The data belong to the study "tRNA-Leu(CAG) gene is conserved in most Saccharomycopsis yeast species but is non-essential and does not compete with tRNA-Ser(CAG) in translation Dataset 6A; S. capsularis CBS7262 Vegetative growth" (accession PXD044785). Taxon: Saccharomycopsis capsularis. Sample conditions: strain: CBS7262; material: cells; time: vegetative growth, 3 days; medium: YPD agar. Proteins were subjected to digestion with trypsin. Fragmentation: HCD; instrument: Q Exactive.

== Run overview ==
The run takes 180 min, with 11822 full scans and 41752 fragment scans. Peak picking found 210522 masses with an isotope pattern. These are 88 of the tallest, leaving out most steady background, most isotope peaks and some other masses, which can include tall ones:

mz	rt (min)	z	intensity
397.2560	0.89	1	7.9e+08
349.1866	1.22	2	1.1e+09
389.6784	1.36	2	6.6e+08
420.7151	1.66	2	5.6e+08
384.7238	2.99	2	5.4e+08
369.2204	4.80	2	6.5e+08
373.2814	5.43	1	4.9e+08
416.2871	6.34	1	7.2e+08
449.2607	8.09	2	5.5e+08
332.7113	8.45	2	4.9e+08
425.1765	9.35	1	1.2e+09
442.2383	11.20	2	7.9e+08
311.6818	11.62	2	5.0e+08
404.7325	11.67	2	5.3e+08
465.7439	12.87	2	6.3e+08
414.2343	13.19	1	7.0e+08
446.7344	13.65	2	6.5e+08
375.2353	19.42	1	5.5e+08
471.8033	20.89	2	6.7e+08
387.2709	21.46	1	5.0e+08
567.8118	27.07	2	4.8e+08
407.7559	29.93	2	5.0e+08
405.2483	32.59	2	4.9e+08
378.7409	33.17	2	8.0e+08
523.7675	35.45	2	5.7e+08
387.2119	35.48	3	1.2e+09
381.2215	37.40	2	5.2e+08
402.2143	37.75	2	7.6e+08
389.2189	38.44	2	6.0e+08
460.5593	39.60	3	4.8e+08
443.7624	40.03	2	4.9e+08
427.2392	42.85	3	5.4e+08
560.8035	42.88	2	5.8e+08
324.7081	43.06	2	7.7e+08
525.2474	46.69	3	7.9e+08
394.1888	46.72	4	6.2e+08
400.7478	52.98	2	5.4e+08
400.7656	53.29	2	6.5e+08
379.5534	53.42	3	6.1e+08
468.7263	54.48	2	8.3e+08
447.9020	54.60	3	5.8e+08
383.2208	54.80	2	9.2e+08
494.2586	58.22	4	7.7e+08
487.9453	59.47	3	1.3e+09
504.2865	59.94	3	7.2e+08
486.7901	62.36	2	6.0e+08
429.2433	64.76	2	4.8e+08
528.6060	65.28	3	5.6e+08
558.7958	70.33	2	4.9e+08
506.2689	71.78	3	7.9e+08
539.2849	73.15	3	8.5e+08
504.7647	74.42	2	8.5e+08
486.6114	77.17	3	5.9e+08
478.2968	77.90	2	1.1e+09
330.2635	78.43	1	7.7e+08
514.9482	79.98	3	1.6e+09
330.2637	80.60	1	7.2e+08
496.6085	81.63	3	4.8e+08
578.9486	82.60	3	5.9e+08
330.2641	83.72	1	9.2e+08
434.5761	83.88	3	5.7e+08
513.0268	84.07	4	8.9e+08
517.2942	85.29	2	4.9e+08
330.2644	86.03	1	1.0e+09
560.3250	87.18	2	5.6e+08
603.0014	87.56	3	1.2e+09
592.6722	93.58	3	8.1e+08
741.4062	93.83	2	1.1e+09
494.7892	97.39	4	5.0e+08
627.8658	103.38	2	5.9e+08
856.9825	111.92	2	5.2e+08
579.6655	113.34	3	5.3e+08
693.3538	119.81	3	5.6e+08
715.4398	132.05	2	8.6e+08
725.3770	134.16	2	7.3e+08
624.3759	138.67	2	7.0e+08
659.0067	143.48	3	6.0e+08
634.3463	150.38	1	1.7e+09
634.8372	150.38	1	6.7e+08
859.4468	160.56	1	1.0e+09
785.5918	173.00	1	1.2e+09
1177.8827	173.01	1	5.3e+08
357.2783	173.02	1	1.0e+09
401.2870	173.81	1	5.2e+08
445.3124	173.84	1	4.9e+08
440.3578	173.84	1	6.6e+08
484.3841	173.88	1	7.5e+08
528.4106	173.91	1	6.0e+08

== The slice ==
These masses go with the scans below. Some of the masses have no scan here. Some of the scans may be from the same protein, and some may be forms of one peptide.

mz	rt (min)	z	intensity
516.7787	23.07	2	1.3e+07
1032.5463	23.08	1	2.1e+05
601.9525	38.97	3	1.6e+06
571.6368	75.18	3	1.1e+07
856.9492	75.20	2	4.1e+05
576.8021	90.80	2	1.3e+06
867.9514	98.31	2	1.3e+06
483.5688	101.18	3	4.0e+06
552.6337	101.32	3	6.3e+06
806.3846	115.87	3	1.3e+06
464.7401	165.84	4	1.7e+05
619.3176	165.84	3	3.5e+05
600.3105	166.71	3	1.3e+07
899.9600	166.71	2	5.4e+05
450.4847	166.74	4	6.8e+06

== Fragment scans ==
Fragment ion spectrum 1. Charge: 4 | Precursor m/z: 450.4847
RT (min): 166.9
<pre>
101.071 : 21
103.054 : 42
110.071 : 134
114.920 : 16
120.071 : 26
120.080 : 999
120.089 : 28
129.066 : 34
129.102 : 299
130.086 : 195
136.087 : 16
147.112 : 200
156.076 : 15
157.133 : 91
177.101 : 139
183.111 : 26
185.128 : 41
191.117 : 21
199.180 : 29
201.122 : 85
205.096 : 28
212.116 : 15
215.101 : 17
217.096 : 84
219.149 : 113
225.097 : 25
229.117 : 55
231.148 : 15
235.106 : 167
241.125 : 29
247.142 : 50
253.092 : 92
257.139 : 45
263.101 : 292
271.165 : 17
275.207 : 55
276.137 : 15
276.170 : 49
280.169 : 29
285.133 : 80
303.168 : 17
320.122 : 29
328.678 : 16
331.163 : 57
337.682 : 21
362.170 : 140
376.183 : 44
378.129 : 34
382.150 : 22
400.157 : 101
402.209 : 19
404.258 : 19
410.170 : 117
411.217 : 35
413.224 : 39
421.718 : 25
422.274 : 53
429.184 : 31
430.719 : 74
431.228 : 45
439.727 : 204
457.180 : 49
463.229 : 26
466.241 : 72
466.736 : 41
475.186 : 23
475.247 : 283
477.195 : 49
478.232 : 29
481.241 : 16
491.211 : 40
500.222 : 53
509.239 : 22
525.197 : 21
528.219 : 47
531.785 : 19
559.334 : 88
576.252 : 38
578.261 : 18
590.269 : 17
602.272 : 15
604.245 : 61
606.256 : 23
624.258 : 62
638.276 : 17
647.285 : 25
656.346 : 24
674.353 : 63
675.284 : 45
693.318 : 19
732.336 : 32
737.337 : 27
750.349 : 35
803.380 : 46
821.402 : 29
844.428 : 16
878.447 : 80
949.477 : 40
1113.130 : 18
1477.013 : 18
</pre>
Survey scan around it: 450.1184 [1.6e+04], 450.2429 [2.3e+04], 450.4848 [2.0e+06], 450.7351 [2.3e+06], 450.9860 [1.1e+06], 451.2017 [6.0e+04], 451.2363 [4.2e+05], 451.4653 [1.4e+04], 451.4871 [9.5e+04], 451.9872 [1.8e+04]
Assigned peaks:
101.071: int AG-CO
110.071: imm H
120.080: imm F
129.066: int AG
129.102: y1-H2O
130.086: y1-NH3
147.112: y1
157.133: int LA-CO
177.101: int GF-CO
185.128: int LA
201.122: int DL-CO
205.096: int GF
215.101: int VD
219.149: int FV-CO
225.097: int DH-CO
229.117: int DL
235.106: a2
247.142: int FV
253.092: int DH
257.139: int HF-CO
263.101: b2
275.207: y2
276.170: int FK
280.169: y4^2
285.133: int HF
320.122: int GFD
328.678: y5-H2O^2
337.682: y5^2
362.170: int DFV
400.157: int FDH
402.209: y6-H2O^2
410.170: b3
411.217: y6^2
413.224: int HFK
422.274: y3
430.719: y7-H2O^2
439.727: y7^2
457.180: int GFDH
466.241: y8-H2O^2
466.736: y8-NH3^2
475.247: y8^2
477.195: int DFVD
481.241: a4
509.239: b4
531.785: y9^2
559.334: y4
606.256: b5-H2O
624.258: b5
656.346: y5-H2O
674.353: y5
737.337: b6
878.447: y7
949.477: y8
Peptide matches:
1. FDFVDLLAGFDHFKK | 0.99

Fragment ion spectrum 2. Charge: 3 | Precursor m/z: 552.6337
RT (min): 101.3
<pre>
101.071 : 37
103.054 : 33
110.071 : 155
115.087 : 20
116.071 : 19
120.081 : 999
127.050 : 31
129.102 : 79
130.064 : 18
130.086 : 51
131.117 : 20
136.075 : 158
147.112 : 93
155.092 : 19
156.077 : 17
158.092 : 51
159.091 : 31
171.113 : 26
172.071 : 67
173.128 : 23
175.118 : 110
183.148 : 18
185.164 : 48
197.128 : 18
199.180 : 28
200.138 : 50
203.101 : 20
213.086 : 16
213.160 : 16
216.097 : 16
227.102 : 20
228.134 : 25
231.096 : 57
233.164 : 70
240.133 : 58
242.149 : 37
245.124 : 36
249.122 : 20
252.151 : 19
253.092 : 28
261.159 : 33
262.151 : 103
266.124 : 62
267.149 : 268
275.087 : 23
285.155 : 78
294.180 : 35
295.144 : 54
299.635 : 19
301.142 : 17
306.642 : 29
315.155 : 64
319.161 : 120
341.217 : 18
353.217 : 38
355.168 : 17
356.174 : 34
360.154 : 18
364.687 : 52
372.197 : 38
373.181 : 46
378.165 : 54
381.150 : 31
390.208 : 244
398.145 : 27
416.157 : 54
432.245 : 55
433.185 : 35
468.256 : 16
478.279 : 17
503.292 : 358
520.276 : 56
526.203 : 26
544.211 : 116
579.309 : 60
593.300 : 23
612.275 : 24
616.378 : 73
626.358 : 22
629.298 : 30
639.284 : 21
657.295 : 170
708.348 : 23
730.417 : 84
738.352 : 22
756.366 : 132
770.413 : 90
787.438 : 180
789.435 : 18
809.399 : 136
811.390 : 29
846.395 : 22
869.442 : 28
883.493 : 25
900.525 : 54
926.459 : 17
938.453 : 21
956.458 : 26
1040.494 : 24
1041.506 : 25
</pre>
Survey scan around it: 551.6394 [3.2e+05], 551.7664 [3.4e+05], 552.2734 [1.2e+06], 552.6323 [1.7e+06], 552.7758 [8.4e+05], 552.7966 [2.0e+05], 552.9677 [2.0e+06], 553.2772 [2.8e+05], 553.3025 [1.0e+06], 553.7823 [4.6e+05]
Assigned peaks:
101.071: imm Q
110.071: imm H
136.075: imm Y
158.092: y1-NH3
175.118: y1
245.124: y2-NH3
252.151: y4^2
262.151: y2
285.155: int IGN
341.217: int QLV
372.197: y3-H2O
373.181: y3-NH3
381.150: int DHQ
390.208: y3
398.145: b3-H2O
416.157: b3
478.279: int HQLV
503.292: y4
526.203: b4-H2O
544.211: b4
616.378: y5
629.298: a5
639.284: b5-H2O
657.295: b5
730.417: y6
738.352: b6-H2O
756.366: b6
770.413: y7-NH3
787.438: y7
869.442: b7
883.493: y8-NH3
900.525: y8
926.459: b8
Peptide matches:
1. YDHQLVIGNLLQSR | 0.99

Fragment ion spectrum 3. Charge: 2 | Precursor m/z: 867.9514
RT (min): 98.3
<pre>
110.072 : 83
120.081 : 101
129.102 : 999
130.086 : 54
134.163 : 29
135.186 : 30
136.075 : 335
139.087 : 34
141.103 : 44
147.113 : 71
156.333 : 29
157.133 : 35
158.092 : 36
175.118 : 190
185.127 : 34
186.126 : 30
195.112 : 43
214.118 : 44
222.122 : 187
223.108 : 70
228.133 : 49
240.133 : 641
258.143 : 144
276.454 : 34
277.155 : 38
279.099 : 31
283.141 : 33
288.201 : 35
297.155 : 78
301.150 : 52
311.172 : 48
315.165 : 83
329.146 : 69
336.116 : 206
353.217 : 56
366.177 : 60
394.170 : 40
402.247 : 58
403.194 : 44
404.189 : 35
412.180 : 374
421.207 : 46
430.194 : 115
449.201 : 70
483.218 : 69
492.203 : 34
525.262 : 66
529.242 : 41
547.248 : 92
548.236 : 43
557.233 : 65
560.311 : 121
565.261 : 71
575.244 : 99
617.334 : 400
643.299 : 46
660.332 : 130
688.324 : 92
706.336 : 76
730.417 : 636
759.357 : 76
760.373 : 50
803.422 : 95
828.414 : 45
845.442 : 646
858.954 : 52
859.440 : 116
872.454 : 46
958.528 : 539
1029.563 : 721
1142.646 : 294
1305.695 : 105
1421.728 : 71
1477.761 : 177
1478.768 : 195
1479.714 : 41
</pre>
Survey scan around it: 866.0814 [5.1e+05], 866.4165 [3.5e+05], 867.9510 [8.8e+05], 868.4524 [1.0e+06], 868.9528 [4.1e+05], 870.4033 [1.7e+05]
Assigned peaks:
136.075: imm Y
157.133: int LA-CO
158.092: y1-NH3
175.118: y1
185.127: int LA
228.133: int NL
240.133: b2-H2O
258.143: b2
277.155: int YL
288.201: y2
297.155: b3-H2O
301.150: int KGD
315.165: b3
336.116: int GDY
402.247: y3
412.180: b4-H2O
430.194: b4
449.201: int GDYL
560.311: y5
575.244: b5-H2O
617.334: y6
688.324: b6-H2O
706.336: b6
730.417: y7
759.357: b7-H2O
803.422: y15^2
828.414: y8-NH3
845.442: y8
858.954: precursor-H2O^2
859.440: precursor-NH3^2
872.454: b8-H2O
958.528: y9
1029.563: y10
1142.646: y11
1305.695: y12
1477.761: y14
1478.768: y14 13C
Peptide matches:
1. EKGDYLAIDLGGTNLR | 0.99

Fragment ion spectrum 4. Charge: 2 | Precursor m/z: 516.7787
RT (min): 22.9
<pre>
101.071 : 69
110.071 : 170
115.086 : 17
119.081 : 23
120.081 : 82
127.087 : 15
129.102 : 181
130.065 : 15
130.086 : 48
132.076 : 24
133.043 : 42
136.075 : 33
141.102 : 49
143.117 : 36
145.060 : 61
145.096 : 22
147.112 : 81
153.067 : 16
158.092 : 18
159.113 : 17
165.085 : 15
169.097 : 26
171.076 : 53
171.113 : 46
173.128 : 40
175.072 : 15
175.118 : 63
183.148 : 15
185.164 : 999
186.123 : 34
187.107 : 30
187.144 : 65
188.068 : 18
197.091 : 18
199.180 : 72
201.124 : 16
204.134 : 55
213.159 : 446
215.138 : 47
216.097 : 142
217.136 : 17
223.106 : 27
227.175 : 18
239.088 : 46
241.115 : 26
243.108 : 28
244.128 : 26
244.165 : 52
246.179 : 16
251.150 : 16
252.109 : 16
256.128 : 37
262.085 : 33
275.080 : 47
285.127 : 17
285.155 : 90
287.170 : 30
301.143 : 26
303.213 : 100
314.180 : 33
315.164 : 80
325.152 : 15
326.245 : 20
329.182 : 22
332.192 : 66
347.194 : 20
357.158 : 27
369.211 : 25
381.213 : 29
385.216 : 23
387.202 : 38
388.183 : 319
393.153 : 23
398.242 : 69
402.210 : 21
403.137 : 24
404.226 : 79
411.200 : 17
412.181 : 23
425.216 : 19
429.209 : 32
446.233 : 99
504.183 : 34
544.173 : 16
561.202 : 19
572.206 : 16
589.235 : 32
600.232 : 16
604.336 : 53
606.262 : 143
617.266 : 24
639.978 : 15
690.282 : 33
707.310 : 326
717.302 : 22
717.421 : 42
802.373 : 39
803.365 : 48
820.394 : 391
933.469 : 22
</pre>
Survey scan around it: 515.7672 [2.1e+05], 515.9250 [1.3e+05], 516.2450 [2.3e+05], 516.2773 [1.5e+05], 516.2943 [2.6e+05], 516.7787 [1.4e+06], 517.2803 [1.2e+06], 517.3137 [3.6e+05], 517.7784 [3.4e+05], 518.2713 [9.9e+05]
Assigned peaks:
101.071: imm Q
129.102: y1-H2O
130.086: y1-NH3
133.043: imm C(cam)
147.112: y1
185.164: a2
186.123: y2-H2O
187.107: y2-NH3
187.144: int IT-CO
199.180: int II-CO
204.134: y2
213.159: b2
215.138: int IT
227.175: int II
243.108: int NQ
262.085: int TC(cam)
275.080: int C(cam)N
314.180: y3-H2O
315.164: y3-NH3
326.245: b3
332.192: y3
403.137: int C(cam)NQ
429.209: y4-NH3
446.233: y4
504.183: int TC(cam)NQ
589.235: y5-NH3
606.262: y5
690.282: y6-NH3
707.310: y6
803.365: y7-NH3
820.394: y7
Peptide matches:
1. VIITC(cam)NQGK | 0.99

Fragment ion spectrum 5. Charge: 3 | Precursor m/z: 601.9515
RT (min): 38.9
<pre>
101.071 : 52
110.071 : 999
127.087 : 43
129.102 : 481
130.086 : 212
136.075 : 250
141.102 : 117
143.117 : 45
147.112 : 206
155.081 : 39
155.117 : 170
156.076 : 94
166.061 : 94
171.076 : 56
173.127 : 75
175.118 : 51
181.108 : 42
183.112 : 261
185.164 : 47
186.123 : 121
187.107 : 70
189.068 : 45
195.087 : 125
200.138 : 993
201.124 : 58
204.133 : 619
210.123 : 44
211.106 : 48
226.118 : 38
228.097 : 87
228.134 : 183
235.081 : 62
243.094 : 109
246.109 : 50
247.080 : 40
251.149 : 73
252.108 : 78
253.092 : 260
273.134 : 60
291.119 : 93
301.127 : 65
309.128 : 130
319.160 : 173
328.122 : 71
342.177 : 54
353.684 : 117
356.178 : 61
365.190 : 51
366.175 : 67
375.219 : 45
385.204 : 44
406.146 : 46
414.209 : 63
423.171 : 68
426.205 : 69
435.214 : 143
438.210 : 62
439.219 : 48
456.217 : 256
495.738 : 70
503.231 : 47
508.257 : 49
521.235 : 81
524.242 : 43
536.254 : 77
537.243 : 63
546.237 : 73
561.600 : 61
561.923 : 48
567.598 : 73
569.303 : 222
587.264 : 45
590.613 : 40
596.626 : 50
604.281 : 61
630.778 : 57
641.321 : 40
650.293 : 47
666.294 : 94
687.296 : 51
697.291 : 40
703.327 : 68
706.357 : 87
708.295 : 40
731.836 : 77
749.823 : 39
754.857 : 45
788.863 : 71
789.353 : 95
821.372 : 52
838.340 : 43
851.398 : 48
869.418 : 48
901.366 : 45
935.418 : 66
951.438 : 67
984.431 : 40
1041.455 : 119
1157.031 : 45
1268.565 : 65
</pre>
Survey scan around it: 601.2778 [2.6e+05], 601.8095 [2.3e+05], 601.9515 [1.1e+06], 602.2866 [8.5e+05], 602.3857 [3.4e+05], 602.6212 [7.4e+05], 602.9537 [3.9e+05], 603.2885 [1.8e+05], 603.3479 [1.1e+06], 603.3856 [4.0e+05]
Assigned peaks: none
Peptide matches: no reliable match

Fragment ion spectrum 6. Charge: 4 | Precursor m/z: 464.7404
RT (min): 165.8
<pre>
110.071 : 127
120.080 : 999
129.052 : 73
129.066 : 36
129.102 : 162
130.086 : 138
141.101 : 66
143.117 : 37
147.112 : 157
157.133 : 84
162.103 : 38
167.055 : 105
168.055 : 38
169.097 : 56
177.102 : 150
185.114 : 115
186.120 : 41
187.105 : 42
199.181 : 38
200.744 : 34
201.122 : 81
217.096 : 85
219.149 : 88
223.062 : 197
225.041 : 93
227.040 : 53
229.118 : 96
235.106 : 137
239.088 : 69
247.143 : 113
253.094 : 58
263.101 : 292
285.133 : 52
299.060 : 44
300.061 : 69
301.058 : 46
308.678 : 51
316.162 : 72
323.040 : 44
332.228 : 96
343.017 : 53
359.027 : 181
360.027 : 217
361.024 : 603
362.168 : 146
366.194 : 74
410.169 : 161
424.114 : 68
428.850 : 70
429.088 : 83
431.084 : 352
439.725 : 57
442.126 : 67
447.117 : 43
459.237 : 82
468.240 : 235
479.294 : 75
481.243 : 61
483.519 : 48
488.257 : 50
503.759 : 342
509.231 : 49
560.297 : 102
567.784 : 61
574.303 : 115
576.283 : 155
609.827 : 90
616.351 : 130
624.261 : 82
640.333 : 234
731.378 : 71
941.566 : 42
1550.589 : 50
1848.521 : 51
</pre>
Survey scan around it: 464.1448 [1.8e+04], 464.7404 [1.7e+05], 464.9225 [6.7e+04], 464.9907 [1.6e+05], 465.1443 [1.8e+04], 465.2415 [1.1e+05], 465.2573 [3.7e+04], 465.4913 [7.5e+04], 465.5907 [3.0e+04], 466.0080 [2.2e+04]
Compared with scan 1, the neutral mass is about 57.02 Da heavier. The peaks in common include that scan's b2, b3, b4, b5 and y1. Moved by the same mass, divided by the ion's charge: that scan's y2 to 332.228, y3 to 479.294, y4 to 616.351, y4^2 to 308.678, y5 to 731.378.
Assigned peaks:
110.071: imm H
120.080: imm F
129.102: y1-H2O
130.086: y1-NH3
147.112: y1
235.106: a2
263.101: b2
308.678: y4^2
332.228: y2
362.168: int DFV
366.194: y5^2
410.169: b3
439.725: y6^2
459.237: y7-H2O^2
468.240: y7^2
479.294: y3
481.243: a4
503.759: y8^2
509.231: b4
560.297: y9^2
616.351: y4
624.261: b5
731.378: y5
Peptide matches:
1. FDFVDLLAGFDHFK(cam)K | 0.90

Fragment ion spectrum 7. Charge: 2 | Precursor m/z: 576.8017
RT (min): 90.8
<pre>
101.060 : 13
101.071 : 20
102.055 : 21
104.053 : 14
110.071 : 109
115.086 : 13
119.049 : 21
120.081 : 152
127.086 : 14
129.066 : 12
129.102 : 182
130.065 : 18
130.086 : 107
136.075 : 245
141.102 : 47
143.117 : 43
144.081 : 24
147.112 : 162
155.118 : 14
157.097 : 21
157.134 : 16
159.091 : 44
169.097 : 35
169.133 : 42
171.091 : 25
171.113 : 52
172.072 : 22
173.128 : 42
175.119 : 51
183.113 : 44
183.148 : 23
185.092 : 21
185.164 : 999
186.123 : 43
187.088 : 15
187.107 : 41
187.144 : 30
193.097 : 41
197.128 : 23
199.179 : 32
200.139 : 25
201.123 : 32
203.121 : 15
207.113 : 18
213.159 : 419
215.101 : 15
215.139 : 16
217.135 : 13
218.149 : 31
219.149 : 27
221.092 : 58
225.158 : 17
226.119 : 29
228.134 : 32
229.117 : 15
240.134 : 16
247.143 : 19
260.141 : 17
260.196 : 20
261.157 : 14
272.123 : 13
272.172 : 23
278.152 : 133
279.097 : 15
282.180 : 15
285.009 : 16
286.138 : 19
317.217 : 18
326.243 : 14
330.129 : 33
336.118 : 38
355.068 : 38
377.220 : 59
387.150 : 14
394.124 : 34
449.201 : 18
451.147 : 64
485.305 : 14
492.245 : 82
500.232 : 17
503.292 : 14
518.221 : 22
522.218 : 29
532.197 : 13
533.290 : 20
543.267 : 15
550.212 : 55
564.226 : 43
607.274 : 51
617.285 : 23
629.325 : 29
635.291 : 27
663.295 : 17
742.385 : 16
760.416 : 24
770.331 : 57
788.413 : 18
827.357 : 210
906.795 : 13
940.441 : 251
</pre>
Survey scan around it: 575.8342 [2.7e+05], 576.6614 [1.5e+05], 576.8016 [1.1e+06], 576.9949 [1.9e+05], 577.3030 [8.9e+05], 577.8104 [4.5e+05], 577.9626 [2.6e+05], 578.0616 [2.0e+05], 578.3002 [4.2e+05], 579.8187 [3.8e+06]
Assigned peaks:
104.053: imm M
129.102: y1-H2O
130.086: y1-NH3
136.075: imm Y
143.117: int LG-CO
147.112: y1
171.113: int LG
185.164: a2
187.107: int DV-CO
193.097: int GY-CO
213.159: b2
215.101: int DV
221.092: int GY
260.141: y2-H2O
278.152: y2
279.097: int YD
326.243: b3
330.129: int DDV
336.118: int GYD
377.220: y3
394.124: int YDD
449.201: int LGYD
451.147: int GYDD
492.245: y4
607.274: y5
770.331: y6
827.357: y7
940.441: y8
Peptide matches:
1. IVLGYDDVMK | 0.99

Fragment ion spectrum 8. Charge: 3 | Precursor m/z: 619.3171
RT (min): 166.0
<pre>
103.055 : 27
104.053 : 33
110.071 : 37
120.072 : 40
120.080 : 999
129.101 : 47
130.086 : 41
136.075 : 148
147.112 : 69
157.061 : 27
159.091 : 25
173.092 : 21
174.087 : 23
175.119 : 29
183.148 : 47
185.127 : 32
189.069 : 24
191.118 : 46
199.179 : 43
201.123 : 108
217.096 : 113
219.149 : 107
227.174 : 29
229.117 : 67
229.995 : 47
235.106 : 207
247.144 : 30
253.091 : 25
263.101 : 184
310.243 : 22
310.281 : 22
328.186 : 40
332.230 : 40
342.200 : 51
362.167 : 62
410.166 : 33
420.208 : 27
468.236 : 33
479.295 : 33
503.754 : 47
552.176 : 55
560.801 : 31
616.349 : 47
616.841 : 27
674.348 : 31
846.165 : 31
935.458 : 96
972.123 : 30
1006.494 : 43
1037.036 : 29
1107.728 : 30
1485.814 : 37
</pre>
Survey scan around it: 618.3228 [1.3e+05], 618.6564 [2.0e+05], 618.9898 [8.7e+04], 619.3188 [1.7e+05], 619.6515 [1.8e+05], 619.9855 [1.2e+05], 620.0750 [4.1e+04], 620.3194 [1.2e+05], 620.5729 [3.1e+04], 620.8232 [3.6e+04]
Same neutral mass as scan 6, in a different charge state and at about the same time. Recurring here: scan 6's b2, b3, y1, y2, y3, y4, y7^2 and y8^2.
Assigned peaks:
110.071: imm H
120.080: imm F
129.101: y1-H2O
130.086: y1-NH3
147.112: y1
185.127: int LA
199.179: int LL-CO
201.123: int DL-CO
227.174: int LL
229.117: int DL
235.106: a2
247.144: int FV
253.091: int DH
263.101: b2
328.186: int VDL
332.230: y2
342.200: int DLL
362.167: int DFV
410.166: b3
468.236: y7^2
479.295: y3
503.754: y8^2
616.349: y4
616.841: y10^2
674.348: y11^2
935.458: y7
1006.494: y8
Peptide matches:
1. FDFVDLLAGFDHFK(cam)K | 0.90

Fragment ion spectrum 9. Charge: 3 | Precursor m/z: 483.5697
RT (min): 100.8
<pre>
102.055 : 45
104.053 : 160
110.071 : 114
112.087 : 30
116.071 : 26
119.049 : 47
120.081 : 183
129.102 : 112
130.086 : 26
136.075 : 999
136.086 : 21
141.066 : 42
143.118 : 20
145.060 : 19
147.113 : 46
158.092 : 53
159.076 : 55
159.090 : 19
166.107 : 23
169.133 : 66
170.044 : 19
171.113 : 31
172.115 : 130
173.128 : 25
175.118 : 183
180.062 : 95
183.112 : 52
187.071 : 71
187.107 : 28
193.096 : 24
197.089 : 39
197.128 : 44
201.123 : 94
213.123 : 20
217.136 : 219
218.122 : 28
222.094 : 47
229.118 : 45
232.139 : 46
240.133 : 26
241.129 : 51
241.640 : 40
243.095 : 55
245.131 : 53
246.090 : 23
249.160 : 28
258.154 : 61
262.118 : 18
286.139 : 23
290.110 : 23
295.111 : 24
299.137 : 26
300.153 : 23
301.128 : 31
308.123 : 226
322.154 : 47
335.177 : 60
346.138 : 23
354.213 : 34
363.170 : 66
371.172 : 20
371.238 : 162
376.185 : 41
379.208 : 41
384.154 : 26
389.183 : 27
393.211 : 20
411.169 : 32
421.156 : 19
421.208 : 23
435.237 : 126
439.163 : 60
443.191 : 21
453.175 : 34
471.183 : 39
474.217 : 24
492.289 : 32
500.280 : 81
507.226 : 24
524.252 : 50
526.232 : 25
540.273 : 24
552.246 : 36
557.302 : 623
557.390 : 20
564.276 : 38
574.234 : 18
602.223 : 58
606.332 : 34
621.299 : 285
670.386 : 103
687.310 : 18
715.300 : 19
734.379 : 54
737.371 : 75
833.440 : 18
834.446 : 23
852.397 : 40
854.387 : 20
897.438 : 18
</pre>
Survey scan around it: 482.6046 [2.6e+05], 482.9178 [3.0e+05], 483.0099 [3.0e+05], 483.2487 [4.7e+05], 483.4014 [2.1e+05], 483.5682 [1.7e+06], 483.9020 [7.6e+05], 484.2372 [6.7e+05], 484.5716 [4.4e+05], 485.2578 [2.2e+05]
Assigned peaks: none
Peptide matches: no peptide assigned

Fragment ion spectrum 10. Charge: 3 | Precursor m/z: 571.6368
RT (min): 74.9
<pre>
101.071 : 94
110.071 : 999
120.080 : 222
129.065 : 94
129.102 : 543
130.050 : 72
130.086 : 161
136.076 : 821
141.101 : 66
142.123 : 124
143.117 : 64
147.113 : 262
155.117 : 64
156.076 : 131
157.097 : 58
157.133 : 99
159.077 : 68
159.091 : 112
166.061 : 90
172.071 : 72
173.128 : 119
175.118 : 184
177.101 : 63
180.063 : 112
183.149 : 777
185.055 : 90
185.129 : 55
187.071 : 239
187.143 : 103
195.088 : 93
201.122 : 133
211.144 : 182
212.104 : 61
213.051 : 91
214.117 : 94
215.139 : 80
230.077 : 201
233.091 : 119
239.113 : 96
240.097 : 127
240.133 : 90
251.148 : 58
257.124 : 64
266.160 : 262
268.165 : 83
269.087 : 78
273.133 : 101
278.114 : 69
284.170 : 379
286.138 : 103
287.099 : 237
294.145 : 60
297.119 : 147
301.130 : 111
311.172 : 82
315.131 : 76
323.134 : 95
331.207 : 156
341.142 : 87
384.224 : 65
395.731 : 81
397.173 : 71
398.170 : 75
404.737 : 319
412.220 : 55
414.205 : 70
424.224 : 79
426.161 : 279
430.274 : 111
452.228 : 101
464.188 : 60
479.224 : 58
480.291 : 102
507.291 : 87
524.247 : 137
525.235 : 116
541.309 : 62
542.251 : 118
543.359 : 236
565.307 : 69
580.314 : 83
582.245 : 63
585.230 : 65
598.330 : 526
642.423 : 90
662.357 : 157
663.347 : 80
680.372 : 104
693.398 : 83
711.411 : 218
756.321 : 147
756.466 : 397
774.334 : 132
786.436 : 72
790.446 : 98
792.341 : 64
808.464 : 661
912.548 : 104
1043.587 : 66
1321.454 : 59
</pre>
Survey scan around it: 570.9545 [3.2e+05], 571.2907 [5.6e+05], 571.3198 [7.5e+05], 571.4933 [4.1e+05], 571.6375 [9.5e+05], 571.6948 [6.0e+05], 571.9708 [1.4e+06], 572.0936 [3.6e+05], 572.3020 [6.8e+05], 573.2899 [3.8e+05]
Assigned peaks:
101.071: a1
110.071: imm H
129.102: y1-H2O
130.086: y1-NH3
136.076: imm Y
147.113: y1
159.077: int GE-CO
173.128: int SI-CO
183.149: int IP-CO
187.071: int GE
201.122: int SI
211.144: int IP
239.113: b2-H2O
240.097: b2-NH3
251.148: int IH
257.124: b2
266.160: y2-H2O
268.165: int PIG
284.170: y2
286.138: int GEV
297.119: b3-NH3
315.131: int QGE
395.731: y8-H2O^2
404.737: y8^2
412.220: int PIGGS
426.161: b4-NH3
524.247: b5-H2O
525.235: b5-NH3
541.309: y5
542.251: b5
580.314: y6-H2O
598.330: y6
693.398: y7-H2O
711.411: y7
774.334: b7-H2O
790.446: y8-H2O
792.341: b7
808.464: y8
Peptide matches:
1. QQGEVYSIPIGGSIHK | 0.99

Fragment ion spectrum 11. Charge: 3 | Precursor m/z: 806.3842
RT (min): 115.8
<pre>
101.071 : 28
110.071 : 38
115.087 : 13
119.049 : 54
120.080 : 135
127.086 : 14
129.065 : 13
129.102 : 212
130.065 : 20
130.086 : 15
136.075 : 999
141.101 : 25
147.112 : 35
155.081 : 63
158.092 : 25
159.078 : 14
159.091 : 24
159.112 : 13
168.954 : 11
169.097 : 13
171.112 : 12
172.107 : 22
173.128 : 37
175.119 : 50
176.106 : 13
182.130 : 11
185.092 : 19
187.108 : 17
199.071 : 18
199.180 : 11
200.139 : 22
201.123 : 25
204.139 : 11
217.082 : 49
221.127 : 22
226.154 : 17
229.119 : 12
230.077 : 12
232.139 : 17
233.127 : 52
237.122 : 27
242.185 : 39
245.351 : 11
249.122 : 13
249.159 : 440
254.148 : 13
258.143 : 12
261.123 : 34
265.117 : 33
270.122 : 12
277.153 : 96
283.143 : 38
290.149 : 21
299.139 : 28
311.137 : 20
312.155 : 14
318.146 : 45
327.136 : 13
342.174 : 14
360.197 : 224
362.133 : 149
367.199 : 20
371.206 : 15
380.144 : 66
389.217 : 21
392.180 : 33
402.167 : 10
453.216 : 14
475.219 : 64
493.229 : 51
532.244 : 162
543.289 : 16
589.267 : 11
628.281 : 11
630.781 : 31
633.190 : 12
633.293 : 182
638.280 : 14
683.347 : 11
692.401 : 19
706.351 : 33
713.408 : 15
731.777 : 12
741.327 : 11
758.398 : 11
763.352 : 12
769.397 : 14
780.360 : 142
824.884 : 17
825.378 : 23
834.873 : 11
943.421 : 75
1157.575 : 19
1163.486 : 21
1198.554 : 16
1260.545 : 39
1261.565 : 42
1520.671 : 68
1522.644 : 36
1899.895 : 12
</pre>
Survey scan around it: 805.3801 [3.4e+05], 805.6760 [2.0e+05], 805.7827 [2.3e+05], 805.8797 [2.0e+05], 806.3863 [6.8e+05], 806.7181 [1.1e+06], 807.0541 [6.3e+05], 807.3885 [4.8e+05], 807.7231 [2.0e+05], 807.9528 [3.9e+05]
Assigned peaks:
101.071: int GA-CO
120.080: imm F
127.086: int PG-CO
129.065: int GA
136.075: imm Y
155.081: int PG
158.092: y1-NH3
175.119: y1
199.071: int DT-H2O
201.123: int ID-CO
217.082: int DT
221.127: int FT-CO
226.154: int KP
229.119: int ID
230.077: int GDG
232.139: y2
233.127: int PY-CO
237.122: int TY-CO
242.185: int LK
249.122: int FT
249.159: a2
261.123: int PY
265.117: int TY
277.153: b2
283.143: int YF-CO
311.137: int YF
360.197: y4
362.133: int DTY-H2O
380.144: int DTY
389.217: int KPY
392.180: b3
475.219: y5
493.229: b4
532.244: y6
630.781: y12^2
633.293: y7
638.280: b5-H2O
780.360: y8
824.884: y15^2
943.421: y9
1157.575: b9
1520.671: y14
Peptide matches:
1. YIDTYLKPYPGYYFTGDGAGR | 0.99

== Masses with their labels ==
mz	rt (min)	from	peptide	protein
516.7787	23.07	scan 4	VIITC(cam)NQGK	Acetyl-coenzyme A synthetase (A0AAV5QJX0)
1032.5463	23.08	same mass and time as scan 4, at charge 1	VIITC(cam)NQGK	Acetyl-coenzyme A synthetase (A0AAV5QJX0)
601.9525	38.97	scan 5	unlabelled	-
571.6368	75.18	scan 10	QQGEVYSIPIGGSIHK	proteasome endopeptidase complex (A0AAV5QHI2)
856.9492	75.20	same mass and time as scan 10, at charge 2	QQGEVYSIPIGGSIHK	proteasome endopeptidase complex (A0AAV5QHI2)
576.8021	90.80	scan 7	IVLGYDDVMK	MAP2
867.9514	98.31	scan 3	EKGDYLAIDLGGTNLR	Phosphotransferase (A0AAV5QTM5)
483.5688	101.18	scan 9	unlabelled	-
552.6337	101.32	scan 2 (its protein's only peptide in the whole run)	YDHQLVIGNLLQSR	Phosphopantothenate--cysteine ligase (A0AAV5QL74) (rests on one peptide)
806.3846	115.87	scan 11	YIDTYLKPYPGYYFTGDGAGR	Acetyl-coenzyme A synthetase (A0AAV5QJX0)
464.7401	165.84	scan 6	FDFVDLLAGFDHFK(cam)K	homoisocitrate dehydrogenase (A0AAV5QU33)
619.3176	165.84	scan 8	FDFVDLLAGFDHFK(cam)K	homoisocitrate dehydrogenase (A0AAV5QU33)
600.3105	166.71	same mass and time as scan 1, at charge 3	FDFVDLLAGFDHFKK	homoisocitrate dehydrogenase (A0AAV5QU33)
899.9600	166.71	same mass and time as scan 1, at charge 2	FDFVDLLAGFDHFKK	homoisocitrate dehydrogenase (A0AAV5QU33)
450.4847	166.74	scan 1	FDFVDLLAGFDHFKK	homoisocitrate dehydrogenase (A0AAV5QU33)

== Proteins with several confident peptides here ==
- Scans 4 and 11: 2 peptides of Acetyl-coenzyme A synthetase (DASC09_024030, A0AAV5QJX0, Saccharomycopsis crataegensis). These scans cover residues 197-205 and 500-520 of its 679 residues.